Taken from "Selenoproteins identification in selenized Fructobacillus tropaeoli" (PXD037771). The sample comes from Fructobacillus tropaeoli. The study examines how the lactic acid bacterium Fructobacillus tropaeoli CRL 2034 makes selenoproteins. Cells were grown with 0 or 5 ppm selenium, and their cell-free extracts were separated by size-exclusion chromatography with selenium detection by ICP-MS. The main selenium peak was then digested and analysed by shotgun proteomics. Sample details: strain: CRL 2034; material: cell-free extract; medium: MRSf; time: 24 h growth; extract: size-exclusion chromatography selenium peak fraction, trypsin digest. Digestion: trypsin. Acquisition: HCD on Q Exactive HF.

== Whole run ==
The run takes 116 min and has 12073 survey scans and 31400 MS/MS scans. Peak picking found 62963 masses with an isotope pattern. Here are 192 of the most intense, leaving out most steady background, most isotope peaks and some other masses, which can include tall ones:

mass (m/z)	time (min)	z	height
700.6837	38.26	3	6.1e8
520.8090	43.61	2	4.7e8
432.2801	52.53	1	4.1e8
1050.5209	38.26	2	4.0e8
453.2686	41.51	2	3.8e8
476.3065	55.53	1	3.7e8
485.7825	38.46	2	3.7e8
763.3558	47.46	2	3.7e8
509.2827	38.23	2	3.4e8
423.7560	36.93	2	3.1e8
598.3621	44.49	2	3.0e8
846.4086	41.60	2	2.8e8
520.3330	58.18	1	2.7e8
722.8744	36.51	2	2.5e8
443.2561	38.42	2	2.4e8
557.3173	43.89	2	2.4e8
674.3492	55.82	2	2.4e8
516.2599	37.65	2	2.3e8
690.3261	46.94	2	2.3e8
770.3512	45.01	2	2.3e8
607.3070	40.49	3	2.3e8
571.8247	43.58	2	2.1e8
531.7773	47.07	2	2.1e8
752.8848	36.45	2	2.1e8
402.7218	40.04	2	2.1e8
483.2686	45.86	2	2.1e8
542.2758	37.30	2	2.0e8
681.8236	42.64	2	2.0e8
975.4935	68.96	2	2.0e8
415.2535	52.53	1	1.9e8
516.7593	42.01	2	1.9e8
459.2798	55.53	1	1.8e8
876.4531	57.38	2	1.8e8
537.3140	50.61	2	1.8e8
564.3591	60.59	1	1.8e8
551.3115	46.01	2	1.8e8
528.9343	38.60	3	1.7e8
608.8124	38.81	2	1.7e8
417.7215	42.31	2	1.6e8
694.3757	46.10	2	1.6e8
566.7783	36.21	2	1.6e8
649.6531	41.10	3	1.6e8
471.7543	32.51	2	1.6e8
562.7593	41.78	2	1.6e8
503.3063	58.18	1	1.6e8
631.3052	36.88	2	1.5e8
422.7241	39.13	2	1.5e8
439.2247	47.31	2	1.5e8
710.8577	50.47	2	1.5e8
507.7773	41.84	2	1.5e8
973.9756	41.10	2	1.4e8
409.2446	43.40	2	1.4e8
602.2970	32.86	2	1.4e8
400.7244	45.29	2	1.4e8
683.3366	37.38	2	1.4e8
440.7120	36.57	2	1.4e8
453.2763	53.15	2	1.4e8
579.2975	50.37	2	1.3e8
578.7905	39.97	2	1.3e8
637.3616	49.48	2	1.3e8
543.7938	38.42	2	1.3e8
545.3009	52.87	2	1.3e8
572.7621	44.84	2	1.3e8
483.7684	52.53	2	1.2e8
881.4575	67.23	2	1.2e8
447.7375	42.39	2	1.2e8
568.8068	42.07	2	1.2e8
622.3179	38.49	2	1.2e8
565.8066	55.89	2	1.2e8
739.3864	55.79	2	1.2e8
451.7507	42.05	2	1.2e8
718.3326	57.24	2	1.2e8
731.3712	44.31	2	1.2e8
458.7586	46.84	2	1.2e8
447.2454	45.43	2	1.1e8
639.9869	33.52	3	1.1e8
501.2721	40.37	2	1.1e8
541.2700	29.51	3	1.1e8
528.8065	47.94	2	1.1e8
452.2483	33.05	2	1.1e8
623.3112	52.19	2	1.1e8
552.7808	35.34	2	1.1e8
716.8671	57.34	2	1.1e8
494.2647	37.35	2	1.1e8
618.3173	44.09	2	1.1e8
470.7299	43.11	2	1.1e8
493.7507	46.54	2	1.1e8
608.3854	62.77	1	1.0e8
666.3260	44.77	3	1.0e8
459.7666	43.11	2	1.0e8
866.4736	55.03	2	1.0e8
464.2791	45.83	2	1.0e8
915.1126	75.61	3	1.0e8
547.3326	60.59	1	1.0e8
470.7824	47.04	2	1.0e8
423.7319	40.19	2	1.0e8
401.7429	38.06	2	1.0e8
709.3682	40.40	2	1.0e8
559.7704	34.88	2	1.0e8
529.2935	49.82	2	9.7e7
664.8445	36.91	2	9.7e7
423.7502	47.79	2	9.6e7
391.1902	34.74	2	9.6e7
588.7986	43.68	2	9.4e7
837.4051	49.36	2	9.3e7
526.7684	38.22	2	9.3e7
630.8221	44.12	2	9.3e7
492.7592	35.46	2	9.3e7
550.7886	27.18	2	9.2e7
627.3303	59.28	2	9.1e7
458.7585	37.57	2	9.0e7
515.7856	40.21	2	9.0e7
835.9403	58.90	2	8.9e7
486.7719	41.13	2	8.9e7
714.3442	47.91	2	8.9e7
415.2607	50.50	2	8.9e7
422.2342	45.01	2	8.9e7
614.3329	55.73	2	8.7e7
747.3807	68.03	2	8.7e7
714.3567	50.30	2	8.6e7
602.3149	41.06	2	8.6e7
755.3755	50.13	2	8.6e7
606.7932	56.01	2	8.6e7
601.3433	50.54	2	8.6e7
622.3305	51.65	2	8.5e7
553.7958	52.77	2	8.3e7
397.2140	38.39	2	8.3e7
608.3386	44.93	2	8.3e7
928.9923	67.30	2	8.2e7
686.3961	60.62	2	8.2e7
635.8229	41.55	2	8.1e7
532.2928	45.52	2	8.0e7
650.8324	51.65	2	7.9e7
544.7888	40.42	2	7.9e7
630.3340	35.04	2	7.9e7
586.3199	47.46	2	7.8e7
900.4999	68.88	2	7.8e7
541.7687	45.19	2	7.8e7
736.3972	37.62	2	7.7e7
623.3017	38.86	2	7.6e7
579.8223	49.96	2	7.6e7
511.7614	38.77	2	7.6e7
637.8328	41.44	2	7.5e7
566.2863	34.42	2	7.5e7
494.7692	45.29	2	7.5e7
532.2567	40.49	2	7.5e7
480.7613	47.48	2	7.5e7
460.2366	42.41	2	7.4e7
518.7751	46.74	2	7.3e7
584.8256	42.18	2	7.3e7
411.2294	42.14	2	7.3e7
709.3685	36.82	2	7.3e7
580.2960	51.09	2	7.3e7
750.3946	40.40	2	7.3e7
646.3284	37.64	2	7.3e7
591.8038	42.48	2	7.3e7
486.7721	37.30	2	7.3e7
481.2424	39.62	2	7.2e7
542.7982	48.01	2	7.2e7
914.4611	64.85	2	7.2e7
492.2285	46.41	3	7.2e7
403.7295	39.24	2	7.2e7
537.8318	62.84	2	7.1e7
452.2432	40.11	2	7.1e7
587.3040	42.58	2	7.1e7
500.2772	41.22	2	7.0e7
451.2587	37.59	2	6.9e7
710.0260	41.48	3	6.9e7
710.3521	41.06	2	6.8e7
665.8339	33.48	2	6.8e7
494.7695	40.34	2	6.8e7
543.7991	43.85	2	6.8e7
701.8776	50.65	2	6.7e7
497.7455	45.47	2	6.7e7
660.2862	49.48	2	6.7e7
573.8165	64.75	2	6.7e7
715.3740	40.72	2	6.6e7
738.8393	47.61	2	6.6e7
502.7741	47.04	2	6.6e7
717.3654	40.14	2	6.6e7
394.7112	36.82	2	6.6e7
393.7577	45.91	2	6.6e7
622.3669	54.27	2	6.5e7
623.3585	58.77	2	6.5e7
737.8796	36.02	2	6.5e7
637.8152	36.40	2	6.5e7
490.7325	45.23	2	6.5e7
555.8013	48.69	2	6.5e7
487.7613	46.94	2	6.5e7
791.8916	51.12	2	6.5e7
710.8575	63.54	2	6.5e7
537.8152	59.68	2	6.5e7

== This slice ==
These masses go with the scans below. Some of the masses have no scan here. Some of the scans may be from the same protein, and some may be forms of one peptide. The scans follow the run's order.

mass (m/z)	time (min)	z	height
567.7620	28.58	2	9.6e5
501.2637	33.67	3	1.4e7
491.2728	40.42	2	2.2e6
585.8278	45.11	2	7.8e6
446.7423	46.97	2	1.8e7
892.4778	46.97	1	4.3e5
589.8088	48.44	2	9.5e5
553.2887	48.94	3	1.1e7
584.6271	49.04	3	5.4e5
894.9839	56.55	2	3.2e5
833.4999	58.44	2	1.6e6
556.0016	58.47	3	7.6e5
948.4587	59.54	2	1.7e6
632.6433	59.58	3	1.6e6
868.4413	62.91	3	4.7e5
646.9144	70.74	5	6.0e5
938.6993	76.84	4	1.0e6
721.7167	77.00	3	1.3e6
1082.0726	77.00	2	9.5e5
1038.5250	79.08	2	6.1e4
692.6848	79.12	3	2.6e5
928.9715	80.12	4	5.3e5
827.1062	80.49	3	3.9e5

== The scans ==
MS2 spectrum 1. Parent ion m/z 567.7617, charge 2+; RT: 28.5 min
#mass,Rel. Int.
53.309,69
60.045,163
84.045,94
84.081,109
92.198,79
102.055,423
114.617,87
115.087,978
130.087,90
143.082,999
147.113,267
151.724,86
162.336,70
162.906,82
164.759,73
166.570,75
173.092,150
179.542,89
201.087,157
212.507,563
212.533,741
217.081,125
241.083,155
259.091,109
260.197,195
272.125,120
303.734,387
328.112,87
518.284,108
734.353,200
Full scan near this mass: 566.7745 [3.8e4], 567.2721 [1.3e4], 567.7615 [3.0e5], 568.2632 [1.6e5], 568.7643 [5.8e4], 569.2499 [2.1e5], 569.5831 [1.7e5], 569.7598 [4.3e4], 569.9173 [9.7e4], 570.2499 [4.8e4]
Likeliest peptide: AAEESEEEIK [99%]
From: Cell division protein FtsZ (ftsZ, A0A3F3GWZ9)
Matched peaks: 60.045 = Imm-S; 84.045 = Imm-E-18; 84.081 = Imm-K-17; 102.055 = Imm-E; 115.087 = a2; 130.087 = y1-17; 143.082 = b2; 147.113 = y1; 173.092 = AE-28 internal; 201.087 = AE internal; 217.081 = ES internal; 241.083 = EE-18 internal; 259.091 = EE internal; 260.197 = y2; 272.125 = b3; 518.284 = y4; 734.353 = y6

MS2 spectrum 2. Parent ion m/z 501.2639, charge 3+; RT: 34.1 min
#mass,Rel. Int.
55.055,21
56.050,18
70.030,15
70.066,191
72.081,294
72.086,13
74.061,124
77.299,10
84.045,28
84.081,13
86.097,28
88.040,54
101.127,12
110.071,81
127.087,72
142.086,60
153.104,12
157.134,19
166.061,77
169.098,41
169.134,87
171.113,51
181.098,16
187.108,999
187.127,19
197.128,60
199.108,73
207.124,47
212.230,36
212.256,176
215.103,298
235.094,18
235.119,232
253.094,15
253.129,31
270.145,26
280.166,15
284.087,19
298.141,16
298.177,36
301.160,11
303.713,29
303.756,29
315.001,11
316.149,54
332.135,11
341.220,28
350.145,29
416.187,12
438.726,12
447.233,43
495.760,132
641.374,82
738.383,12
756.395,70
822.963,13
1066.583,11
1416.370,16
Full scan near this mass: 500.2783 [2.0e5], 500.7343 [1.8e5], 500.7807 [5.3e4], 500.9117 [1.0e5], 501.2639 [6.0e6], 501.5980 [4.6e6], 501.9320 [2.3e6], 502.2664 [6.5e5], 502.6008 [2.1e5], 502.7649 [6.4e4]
Likeliest peptide: unidentified

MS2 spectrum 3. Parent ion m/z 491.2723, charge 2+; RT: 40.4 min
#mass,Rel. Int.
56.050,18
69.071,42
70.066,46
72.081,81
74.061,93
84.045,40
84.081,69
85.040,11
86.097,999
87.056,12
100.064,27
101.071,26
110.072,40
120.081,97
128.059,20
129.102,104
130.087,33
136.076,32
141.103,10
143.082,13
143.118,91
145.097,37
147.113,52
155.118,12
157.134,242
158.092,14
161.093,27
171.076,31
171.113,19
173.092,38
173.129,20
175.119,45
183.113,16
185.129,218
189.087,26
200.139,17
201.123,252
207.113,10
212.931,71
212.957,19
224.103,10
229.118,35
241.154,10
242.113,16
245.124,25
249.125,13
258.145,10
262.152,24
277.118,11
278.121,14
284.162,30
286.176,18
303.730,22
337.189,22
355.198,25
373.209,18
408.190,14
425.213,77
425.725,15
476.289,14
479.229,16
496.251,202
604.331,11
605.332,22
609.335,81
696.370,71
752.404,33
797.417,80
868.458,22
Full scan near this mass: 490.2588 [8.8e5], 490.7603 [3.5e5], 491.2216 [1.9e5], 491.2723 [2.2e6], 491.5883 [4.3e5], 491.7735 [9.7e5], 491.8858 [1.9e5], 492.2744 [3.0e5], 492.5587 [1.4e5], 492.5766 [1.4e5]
Likeliest peptide: IATSIAYSR [99%]
From: Threonine dehydrogenase or Mannitol dehydrogenase (Mdh) (R53137_KAKDMLNK_00045, A0ABM9MLT5)
Matched peaks: 74.061 = Imm-T; 86.097 = Imm-L/I; 136.076 = Imm-Y; 145.097 = AT-28 internal; 157.134 = a2; 158.092 = y1-17; 161.093 = TS-28 internal; 171.076 = TS-18 internal; 173.092 = AT internal; 173.129 = SI-28 internal; 175.119 = y1; 183.113 = SI-18 internal; 185.129 = b2; 189.087 = TS internal; 201.123 = SI internal; 245.124 = y2-17; 262.152 = y2; 286.176 = b3; 355.198 = b4-18; 373.209 = b4; 408.190 = y3-17; 425.213 = y3; 425.725 = y8-18(2+); 479.229 = y4-17; 496.251 = y4; 609.335 = y5; 696.370 = y6; 797.417 = y7; 868.458 = y8

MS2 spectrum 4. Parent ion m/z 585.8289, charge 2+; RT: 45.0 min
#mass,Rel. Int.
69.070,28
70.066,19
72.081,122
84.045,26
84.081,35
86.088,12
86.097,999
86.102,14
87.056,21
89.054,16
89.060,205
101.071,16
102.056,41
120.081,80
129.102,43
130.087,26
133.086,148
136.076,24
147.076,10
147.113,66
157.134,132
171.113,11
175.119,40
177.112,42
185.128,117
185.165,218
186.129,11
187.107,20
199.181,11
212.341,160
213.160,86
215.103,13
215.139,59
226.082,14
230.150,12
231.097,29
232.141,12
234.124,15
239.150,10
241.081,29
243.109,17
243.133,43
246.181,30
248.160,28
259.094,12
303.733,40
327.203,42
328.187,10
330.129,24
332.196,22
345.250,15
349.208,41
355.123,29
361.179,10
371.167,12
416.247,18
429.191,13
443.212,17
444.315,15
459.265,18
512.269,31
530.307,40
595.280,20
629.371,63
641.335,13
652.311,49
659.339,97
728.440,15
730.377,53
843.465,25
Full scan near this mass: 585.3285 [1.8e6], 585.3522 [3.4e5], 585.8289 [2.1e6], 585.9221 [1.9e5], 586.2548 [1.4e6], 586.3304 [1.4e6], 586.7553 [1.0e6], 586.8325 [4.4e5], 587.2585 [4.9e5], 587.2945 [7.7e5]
Likeliest peptide: IVDDVVAQGVR [99%]
From: Cell division protein FtsZ (ftsZ, A0A3F3GWZ9)
Matched peaks: 72.081 = Imm-V; 84.045 = Imm-Q-17; 86.097 = Imm-L/I; 101.071 = Imm-Q; 171.113 = VA internal; 175.119 = y1; 185.165 = a2; 187.107 = VD-28 internal; 213.160 = b2; 215.103 = VD internal; 328.187 = b3; 330.129 = VDD internal; 443.212 = b4; 459.265 = y4; 530.307 = y5; 629.371 = y6; 728.440 = y7; 843.465 = y8

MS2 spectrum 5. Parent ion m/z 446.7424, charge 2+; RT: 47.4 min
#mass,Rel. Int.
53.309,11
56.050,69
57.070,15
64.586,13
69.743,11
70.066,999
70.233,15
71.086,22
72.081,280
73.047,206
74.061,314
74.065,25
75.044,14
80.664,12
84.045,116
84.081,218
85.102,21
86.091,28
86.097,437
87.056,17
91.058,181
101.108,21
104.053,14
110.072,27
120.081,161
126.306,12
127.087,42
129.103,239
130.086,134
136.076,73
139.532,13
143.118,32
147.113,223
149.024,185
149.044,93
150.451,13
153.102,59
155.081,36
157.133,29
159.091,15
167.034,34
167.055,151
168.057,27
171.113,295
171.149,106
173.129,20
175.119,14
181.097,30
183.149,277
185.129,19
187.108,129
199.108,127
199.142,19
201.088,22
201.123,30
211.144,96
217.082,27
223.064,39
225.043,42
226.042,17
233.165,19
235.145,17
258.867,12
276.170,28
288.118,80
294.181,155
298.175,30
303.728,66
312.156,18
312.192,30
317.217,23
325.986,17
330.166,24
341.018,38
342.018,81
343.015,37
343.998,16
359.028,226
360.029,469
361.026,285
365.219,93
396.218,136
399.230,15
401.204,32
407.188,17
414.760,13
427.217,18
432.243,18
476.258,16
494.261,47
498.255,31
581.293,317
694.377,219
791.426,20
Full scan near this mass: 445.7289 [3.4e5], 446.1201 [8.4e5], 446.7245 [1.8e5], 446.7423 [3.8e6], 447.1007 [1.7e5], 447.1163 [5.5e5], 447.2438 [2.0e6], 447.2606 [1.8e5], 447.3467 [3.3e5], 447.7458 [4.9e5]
Likeliest peptide: TPLSEAFK [99%]
From: Cell division protein FtsZ (ftsZ, A0A3F3GWZ9)
Matched peaks: 70.066 = Imm-P; 74.061 = a1; 84.045 = Imm-E-18; 84.081 = Imm-K-17; 86.097 = Imm-L/I; 101.108 = Imm-K; 120.081 = Imm-F; 129.103 = y1-18; 130.086 = y1-17; 147.113 = y1; 171.113 = a2; 173.129 = LS-28 internal; 181.097 = b2-18; 183.149 = PL-28 internal; 199.108 = b2; 201.088 = EA internal; 201.123 = LS internal; 211.144 = PL internal; 217.082 = SE internal; 276.170 = y2-18; 288.118 = SEA internal; 294.181 = y2; 298.175 = PLS internal; 312.156 = LSE-18 internal; 312.192 = b3; 330.166 = LSE internal; 365.219 = y3; 396.218 = y7(2+); 401.204 = LSEA internal; 427.217 = PLSE internal; 494.261 = y4; 498.255 = PLSEA internal; 581.293 = y5; 694.377 = y6; 791.426 = y7

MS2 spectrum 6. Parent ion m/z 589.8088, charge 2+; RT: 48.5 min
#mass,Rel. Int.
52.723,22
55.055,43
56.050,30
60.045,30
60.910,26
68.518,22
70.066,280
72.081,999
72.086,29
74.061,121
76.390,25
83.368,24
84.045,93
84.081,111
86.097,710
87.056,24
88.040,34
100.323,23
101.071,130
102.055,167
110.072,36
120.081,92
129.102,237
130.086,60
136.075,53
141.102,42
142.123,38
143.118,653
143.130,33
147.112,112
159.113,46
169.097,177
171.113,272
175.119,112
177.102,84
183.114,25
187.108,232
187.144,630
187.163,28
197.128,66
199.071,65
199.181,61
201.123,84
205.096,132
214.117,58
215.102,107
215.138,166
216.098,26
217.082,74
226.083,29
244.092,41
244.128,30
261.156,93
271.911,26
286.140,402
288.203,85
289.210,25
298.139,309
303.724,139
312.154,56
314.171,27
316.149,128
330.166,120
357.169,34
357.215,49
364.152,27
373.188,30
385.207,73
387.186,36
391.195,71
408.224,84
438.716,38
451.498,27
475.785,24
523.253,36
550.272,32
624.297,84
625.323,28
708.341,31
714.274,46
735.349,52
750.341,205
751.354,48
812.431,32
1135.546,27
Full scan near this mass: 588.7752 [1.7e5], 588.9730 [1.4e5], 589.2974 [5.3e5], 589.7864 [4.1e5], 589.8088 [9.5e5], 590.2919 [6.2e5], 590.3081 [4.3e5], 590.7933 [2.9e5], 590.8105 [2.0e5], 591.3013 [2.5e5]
Likeliest peptide: AVDVAVTDFNK [99%]
From: Methylmalonyl-CoA mutase (FTRO_0010570, A0A3F3GXZ3)
Matched peaks: 72.081 = Imm-V; 74.061 = Imm-T; 84.081 = Imm-K-17; 87.056 = Imm-N; 88.040 = Imm-D; 120.081 = Imm-F; 129.102 = y1-18; 130.086 = y1-17; 143.118 = a2; 147.112 = y1; 171.113 = b2; 244.128 = y2-17; 261.156 = y2; 286.140 = b3; 298.139 = VTD-18 internal; 314.171 = VDV internal; 316.149 = VTD internal; 357.215 = a4; 364.152 = TDF internal; 385.207 = b4; 387.186 = AVTD internal; 391.195 = y3-17; 408.224 = y3; 523.253 = y4; 624.297 = y5

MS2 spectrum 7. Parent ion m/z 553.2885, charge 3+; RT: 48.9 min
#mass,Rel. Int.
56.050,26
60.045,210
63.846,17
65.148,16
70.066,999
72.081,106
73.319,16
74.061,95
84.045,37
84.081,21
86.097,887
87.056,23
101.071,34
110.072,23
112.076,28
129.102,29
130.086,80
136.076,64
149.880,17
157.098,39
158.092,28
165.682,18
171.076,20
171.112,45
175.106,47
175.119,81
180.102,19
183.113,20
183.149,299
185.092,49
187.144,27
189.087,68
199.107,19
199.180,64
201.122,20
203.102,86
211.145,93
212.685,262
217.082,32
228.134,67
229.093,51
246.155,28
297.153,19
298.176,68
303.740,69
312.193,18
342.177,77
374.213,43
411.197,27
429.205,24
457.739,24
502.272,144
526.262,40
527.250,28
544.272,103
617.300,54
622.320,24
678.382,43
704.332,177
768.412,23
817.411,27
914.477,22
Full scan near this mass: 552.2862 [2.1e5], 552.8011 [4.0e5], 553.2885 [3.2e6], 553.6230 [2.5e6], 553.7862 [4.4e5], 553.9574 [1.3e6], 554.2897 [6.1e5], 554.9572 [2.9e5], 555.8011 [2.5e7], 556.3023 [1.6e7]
Likeliest peptide: no reliable match

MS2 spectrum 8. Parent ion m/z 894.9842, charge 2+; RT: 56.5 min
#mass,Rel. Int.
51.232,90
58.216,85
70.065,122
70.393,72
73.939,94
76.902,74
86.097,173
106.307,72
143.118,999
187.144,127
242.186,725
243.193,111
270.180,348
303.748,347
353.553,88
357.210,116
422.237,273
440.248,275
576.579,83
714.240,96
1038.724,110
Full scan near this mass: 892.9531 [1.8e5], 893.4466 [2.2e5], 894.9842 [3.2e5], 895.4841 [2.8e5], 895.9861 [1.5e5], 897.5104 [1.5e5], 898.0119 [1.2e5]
Likeliest peptide: unknown

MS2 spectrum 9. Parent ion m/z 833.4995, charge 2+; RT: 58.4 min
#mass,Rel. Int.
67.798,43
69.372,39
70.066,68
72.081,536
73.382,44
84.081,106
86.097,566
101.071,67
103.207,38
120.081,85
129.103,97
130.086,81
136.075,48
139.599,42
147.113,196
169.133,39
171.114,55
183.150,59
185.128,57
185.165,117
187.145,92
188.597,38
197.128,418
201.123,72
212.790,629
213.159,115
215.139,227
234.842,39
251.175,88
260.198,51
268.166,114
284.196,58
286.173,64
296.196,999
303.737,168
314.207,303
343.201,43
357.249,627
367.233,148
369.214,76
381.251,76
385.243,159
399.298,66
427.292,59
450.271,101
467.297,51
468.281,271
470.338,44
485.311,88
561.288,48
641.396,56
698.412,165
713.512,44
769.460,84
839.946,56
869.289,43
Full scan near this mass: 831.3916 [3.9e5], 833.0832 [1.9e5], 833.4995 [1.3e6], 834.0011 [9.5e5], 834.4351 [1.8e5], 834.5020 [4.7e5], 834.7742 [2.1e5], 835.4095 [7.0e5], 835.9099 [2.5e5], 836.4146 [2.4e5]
Likeliest peptide: ITVIATGLQAGGVQPLK [99%]
From: Cell division protein FtsZ (ftsZ, A0A3F3GWZ9)
Matched peaks: 70.066 = Imm-P; 72.081 = Imm-V; 84.081 = Imm-K-17; 86.097 = Imm-L/I; 101.071 = Imm-Q; 129.103 = y1-18; 130.086 = y1-17; 147.113 = y1; 171.114 = GL internal; 185.128 = IA internal; 185.165 = VI-28 internal; 187.145 = a2; 197.128 = b2-18; 201.123 = TV internal; 213.159 = VI internal; 215.139 = b2; 260.198 = y2; 284.196 = VIA internal; 296.196 = b3-18; 314.207 = b3; 357.249 = y3; 385.243 = TVIA internal; 399.298 = a4; 427.292 = b4; 467.297 = y4-18; 468.281 = y4-17; 485.311 = y4; 641.396 = y6; 698.412 = y7; 769.460 = y8

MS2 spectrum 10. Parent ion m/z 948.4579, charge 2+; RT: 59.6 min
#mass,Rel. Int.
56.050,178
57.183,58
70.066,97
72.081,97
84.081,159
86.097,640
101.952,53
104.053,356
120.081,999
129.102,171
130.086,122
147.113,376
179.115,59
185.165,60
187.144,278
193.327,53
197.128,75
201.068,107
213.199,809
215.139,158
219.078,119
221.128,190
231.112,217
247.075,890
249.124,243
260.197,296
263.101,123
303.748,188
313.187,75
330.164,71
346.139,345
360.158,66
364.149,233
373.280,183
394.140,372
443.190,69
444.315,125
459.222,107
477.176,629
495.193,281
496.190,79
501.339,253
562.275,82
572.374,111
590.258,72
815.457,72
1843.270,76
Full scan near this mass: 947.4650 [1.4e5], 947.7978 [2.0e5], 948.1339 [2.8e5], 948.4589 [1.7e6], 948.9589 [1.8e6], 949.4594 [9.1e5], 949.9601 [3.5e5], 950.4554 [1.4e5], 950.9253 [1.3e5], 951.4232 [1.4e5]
Likeliest peptide: MDFTIDETQDQAGAIIK [99%]
From: Cell division protein FtsZ (ftsZ, A0A3F3GWZ9)
Matched peaks: 84.081 = Imm-K-17; 86.097 = Imm-L/I; 104.053 = Imm-M; 120.081 = Imm-F; 129.102 = y1-18; 130.086 = y1-17; 147.113 = y1; 187.144 = TI-28 internal; 197.128 = TI-18 internal; 215.139 = TI internal; 219.078 = a2; 221.128 = FT-28 internal; 231.112 = FT-18 internal; 247.075 = b2; 249.124 = FT internal; 260.197 = y2; 263.101 = DF internal; 313.187 = AGAI internal; 330.164 = TID internal; 346.139 = DFT-18 internal; 364.149 = DFT internal; 373.280 = y3; 394.140 = b3; 443.190 = QDQA internal; 444.315 = y4; 477.176 = b4-18; 495.193 = b4; 501.339 = y5; 572.374 = y6; 590.258 = b5-18; 815.457 = y8

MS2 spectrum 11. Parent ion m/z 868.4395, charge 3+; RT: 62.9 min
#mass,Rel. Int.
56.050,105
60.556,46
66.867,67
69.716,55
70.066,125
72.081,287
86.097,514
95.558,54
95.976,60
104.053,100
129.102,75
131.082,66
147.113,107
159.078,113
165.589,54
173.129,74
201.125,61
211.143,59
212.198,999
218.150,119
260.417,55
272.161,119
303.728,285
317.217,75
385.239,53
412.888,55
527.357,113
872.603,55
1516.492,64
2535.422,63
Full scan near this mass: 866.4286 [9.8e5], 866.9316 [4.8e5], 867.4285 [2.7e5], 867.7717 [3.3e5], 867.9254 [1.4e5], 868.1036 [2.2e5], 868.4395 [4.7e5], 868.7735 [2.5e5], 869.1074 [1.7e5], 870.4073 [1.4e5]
Likeliest peptide: SALEGADMVVVTAGMGGGTGNGAAPIVAK selected as M+2 [55%]; alternatively SALEGADMVVVTAGMGGGTGN(deam)GAAPIVAK selected as M+1 [5%]
Either deamidation, or the instrument picked a heavier isotope.
From: Cell division protein FtsZ (ftsZ, A0A3F3GWZ9), if the peptide is right
Matched peaks for the leading candidate: 70.066 = Imm-P; 72.081 = Imm-V; 86.097 = Imm-L/I; 104.053 = Imm-M; 129.102 = y1-18; 131.082 = a2; 147.113 = y1; 159.078 = b2; 201.125 = y2-17; 211.143 = PI internal; 218.150 = y2; 272.161 = b3; 317.217 = y3; 527.357 = y5

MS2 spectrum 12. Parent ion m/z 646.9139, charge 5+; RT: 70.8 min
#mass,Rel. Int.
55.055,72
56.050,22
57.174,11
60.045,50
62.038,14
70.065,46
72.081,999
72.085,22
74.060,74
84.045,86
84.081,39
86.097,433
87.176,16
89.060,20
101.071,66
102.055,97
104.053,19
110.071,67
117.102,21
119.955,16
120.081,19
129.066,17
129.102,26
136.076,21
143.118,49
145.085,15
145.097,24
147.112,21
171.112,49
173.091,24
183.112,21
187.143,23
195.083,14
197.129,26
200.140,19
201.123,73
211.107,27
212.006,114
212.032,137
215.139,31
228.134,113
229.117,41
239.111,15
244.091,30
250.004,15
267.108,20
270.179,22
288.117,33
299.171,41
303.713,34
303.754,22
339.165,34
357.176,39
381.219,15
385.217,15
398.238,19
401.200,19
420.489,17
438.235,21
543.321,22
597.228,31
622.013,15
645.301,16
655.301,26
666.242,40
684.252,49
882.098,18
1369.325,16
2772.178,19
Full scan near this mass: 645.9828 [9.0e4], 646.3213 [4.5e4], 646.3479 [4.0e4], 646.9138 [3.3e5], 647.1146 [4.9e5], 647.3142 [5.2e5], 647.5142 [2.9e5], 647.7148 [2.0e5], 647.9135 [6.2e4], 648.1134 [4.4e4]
Likeliest peptide: HEGDTGSVEVQVAVLTADINELNGHMETHK [60%]
From: Small ribosomal subunit protein uS15 (rpsO, A0A3F3H094), if the peptide is right
Matched peaks: 60.045 = Imm-S; 72.081 = Imm-V; 74.060 = y1(2+); 84.045 = Imm-E-18; 84.081 = Imm-K-17; 86.097 = Imm-L/I; 101.071 = Imm-Q; 102.055 = Imm-E; 104.053 = Imm-M; 110.071 = Imm-H; 129.102 = y1-18; 143.118 = VA-28 internal; 145.097 = TA-28 internal; 147.112 = y1; 171.112 = VA internal; 173.091 = TA internal; 187.143 = LT-28 internal; 197.129 = LT-18 internal; 200.140 = VQ-28 internal; 201.123 = VE-28 internal; 211.107 = VE-18 internal; 215.139 = LT internal; 228.134 = VQ internal; 229.117 = VE internal; 239.111 = a2; 244.091 = NE internal; 267.108 = b2; 270.179 = VAV internal; 288.117 = TAD internal; 299.171 = QVA internal; 339.165 = EVQ-18 internal; 357.176 = EVQ internal; 385.217 = y3; 398.238 = VQVA internal; 401.200 = LTAD internal; 597.228 = b6; 645.301 = y5; 655.301 = b13(2+); 666.242 = b7-18; 684.252 = b7

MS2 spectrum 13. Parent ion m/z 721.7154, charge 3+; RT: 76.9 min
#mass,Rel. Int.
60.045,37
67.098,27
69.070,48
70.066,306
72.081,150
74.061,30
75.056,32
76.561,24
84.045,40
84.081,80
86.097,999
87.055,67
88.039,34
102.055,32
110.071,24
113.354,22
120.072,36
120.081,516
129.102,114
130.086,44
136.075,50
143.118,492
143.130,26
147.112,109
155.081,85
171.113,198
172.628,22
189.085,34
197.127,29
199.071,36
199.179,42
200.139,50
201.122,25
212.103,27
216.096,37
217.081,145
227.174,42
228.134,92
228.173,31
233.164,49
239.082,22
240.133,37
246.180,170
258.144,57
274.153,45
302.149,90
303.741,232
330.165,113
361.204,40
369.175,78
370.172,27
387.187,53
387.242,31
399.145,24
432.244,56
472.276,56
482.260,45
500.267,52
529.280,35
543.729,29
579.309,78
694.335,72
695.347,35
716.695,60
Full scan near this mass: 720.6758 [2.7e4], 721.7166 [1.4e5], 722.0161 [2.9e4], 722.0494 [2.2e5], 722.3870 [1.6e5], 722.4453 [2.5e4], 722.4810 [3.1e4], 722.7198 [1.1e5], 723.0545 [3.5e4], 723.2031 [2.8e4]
Likeliest peptide: GISELITNPGFINLDFADVK [99%]
From: Cell division protein FtsZ (ftsZ, A0A3F3GWZ9)
Matched peaks: 60.045 = Imm-S; 70.066 = Imm-P; 72.081 = Imm-V; 74.061 = y1(2+); 84.045 = Imm-E-18; 84.081 = Imm-K-17; 86.097 = Imm-L/I; 87.055 = Imm-N; 88.039 = Imm-D; 102.055 = Imm-E; 120.081 = Imm-F; 129.102 = y1-18; 130.086 = y1-17; 143.118 = a2; 147.112 = y1; 155.081 = PG internal; 171.113 = b2; 189.085 = SE-28 internal; 199.071 = SE-18 internal; 199.179 = LI-28 internal; 200.139 = IN-28 internal; 201.122 = IS internal; 212.103 = NP internal; 216.096 = TN internal; 217.081 = SE internal; 227.174 = LI internal; 228.134 = IN internal; 240.133 = b3-18; 246.180 = y2; 258.144 = b3; 302.149 = PGF internal; 330.165 = ISE internal; 361.204 = y3; 369.175 = b4-18; 370.172 = TNPG internal; 387.187 = b4; 432.244 = y4; 472.276 = a5; 482.260 = b5-18; 500.267 = b5; 579.309 = y5; 694.335 = y6

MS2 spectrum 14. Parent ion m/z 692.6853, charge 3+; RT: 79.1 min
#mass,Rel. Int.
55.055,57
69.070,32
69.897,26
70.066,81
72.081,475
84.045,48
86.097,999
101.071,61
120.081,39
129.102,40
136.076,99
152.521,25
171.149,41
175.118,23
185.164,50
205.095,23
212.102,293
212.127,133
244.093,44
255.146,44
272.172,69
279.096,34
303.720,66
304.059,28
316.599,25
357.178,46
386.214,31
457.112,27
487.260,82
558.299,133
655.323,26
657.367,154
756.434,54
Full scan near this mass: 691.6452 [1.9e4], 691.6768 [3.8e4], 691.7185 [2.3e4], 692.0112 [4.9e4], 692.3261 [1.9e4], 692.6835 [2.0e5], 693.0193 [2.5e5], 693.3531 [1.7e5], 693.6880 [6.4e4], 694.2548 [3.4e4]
Likeliest peptide: YDESGWLDQILVVATNPR [90%]
From: Dephospho-CoA kinase (coaE, A0ABM9MZ83)
Matched peaks: 70.066 = Imm-P; 72.081 = Imm-V; 84.045 = Imm-E-18; 86.097 = Imm-L/I; 101.071 = Imm-Q; 136.076 = Imm-Y; 175.118 = y1; 212.102 = NP internal; 244.093 = DQ internal; 255.146 = y2-17; 272.172 = y2; 279.096 = b2; 357.178 = LDQ internal; 386.214 = y3; 487.260 = y4; 558.299 = y5; 657.367 = y6; 756.434 = y7

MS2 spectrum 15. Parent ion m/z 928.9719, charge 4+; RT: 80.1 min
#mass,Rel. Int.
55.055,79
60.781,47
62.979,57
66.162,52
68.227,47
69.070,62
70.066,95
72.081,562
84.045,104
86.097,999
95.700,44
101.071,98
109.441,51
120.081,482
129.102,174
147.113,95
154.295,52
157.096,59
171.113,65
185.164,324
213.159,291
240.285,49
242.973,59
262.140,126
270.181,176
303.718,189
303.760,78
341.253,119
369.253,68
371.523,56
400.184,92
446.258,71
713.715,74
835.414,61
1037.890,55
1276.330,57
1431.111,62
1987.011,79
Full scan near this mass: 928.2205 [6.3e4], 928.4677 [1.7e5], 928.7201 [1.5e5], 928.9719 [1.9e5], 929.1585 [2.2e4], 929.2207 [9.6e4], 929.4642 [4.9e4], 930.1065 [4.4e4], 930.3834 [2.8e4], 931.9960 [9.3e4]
Likeliest peptide: VIGVGGGGSNAVNHMIDEGIQGVDFIVANTDVQALDK selected as M+3 [55%]
From: Cell division protein FtsZ (ftsZ, A0A3F3GWZ9), if the peptide is right
Matched peaks: 72.081 = Imm-V; 84.045 = Imm-E-18; 86.097 = Imm-L/I; 101.071 = Imm-Q; 120.081 = Imm-F; 129.102 = y1-18; 147.113 = y1; 157.096 = GV internal; 171.113 = IG internal; 185.164 = a2; 213.159 = b2; 262.140 = y2; 270.181 = b3; 341.253 = a4; 369.253 = b4; 400.184 = QGVD internal; 446.258 = y4

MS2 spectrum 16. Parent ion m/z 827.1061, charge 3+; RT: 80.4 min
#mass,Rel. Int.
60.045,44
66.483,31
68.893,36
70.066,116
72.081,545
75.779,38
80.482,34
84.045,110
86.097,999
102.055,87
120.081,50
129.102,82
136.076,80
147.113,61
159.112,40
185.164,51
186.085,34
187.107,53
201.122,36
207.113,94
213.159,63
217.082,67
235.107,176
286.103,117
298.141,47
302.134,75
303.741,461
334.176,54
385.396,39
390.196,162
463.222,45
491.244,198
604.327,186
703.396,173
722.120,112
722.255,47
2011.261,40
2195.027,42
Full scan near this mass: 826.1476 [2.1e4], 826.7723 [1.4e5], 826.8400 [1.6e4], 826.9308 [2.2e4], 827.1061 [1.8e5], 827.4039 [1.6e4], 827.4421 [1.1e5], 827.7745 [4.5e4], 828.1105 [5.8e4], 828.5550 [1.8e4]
Likeliest peptide: YAVEGLQALSESVDSLIVITNEK selected as M+1 [90%]
From: Cell division protein FtsZ (ftsZ, A0A3F3GWZ9)
Matched peaks: 60.045 = Imm-S; 72.081 = Imm-V; 84.045 = Imm-E-18; 86.097 = Imm-L/I; 102.055 = Imm-E; 129.102 = y1-18; 136.076 = Imm-Y; 147.113 = y1; 159.112 = SV-28 internal; 185.164 = IV-28 internal; 187.107 = SV internal; 201.122 = LS internal; 207.113 = a2; 213.159 = IV internal; 217.082 = SE internal; 235.107 = b2; 302.134 = SVD internal; 334.176 = b3; 390.196 = y3; 463.222 = b4; 491.244 = y4; 604.327 = y5; 703.396 = y6

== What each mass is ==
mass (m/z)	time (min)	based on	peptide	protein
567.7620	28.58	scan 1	AAEESEEEIK	ftsZ
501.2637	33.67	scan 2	unknown	-
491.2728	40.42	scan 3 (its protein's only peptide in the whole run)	IATSIAYSR	Threonine dehydrogenase or Mannitol dehydrogenase (Mdh) (A0ABM9MLT5) (rests on one peptide)
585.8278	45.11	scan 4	IVDDVVAQGVR	ftsZ
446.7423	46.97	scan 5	TPLSEAFK	ftsZ
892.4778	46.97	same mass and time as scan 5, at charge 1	TPLSEAFK	ftsZ
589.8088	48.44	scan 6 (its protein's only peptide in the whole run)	AVDVAVTDFNK	Methylmalonyl-CoA mutase (A0A3F3GXZ3) (rests on one peptide)
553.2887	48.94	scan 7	unknown	-
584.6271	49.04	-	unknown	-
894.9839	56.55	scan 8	unknown	-
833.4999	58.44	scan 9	ITVIATGLQAGGVQPLK	ftsZ
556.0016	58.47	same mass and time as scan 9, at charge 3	ITVIATGLQAGGVQPLK	ftsZ
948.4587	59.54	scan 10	MDFTIDETQDQAGAIIK	ftsZ
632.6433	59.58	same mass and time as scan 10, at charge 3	MDFTIDETQDQAGAIIK	ftsZ
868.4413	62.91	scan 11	SALEGADMVVVTAGMGGGTGNGAAPIVAK selected as M+2 (uncertain)	ftsZ, if the peptide is right
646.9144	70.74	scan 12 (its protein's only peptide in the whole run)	HEGDTGSVEVQVAVLTADINELNGHMETHK (uncertain)	rpsO, if the peptide is right (rests on one peptide)
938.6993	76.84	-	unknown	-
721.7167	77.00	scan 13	GISELITNPGFINLDFADVK	ftsZ
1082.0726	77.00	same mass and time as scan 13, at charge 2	GISELITNPGFINLDFADVK	ftsZ
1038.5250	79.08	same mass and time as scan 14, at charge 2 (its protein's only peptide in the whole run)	YDESGWLDQILVVATNPR	coaE (rests on one peptide)
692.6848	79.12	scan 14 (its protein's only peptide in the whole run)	YDESGWLDQILVVATNPR	coaE (rests on one peptide)
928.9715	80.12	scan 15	VIGVGGGGSNAVNHMIDEGIQGVDFIVANTDVQALDK selected as M+3 (uncertain)	ftsZ, if the peptide is right
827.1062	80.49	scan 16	YAVEGLQALSESVDSLIVITNEK selected as M+1	ftsZ

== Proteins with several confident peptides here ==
- Scans 1, 4, 5, 9, 10, 13 and 16: 7 peptides of Cell division protein FtsZ (ftsZ, A0A3F3GWZ9). These scans cover residues 1-17, 83-92, 148-170, 179-217 and 310-326 of its 418 residues. Scans 11 and 15 may belong here too.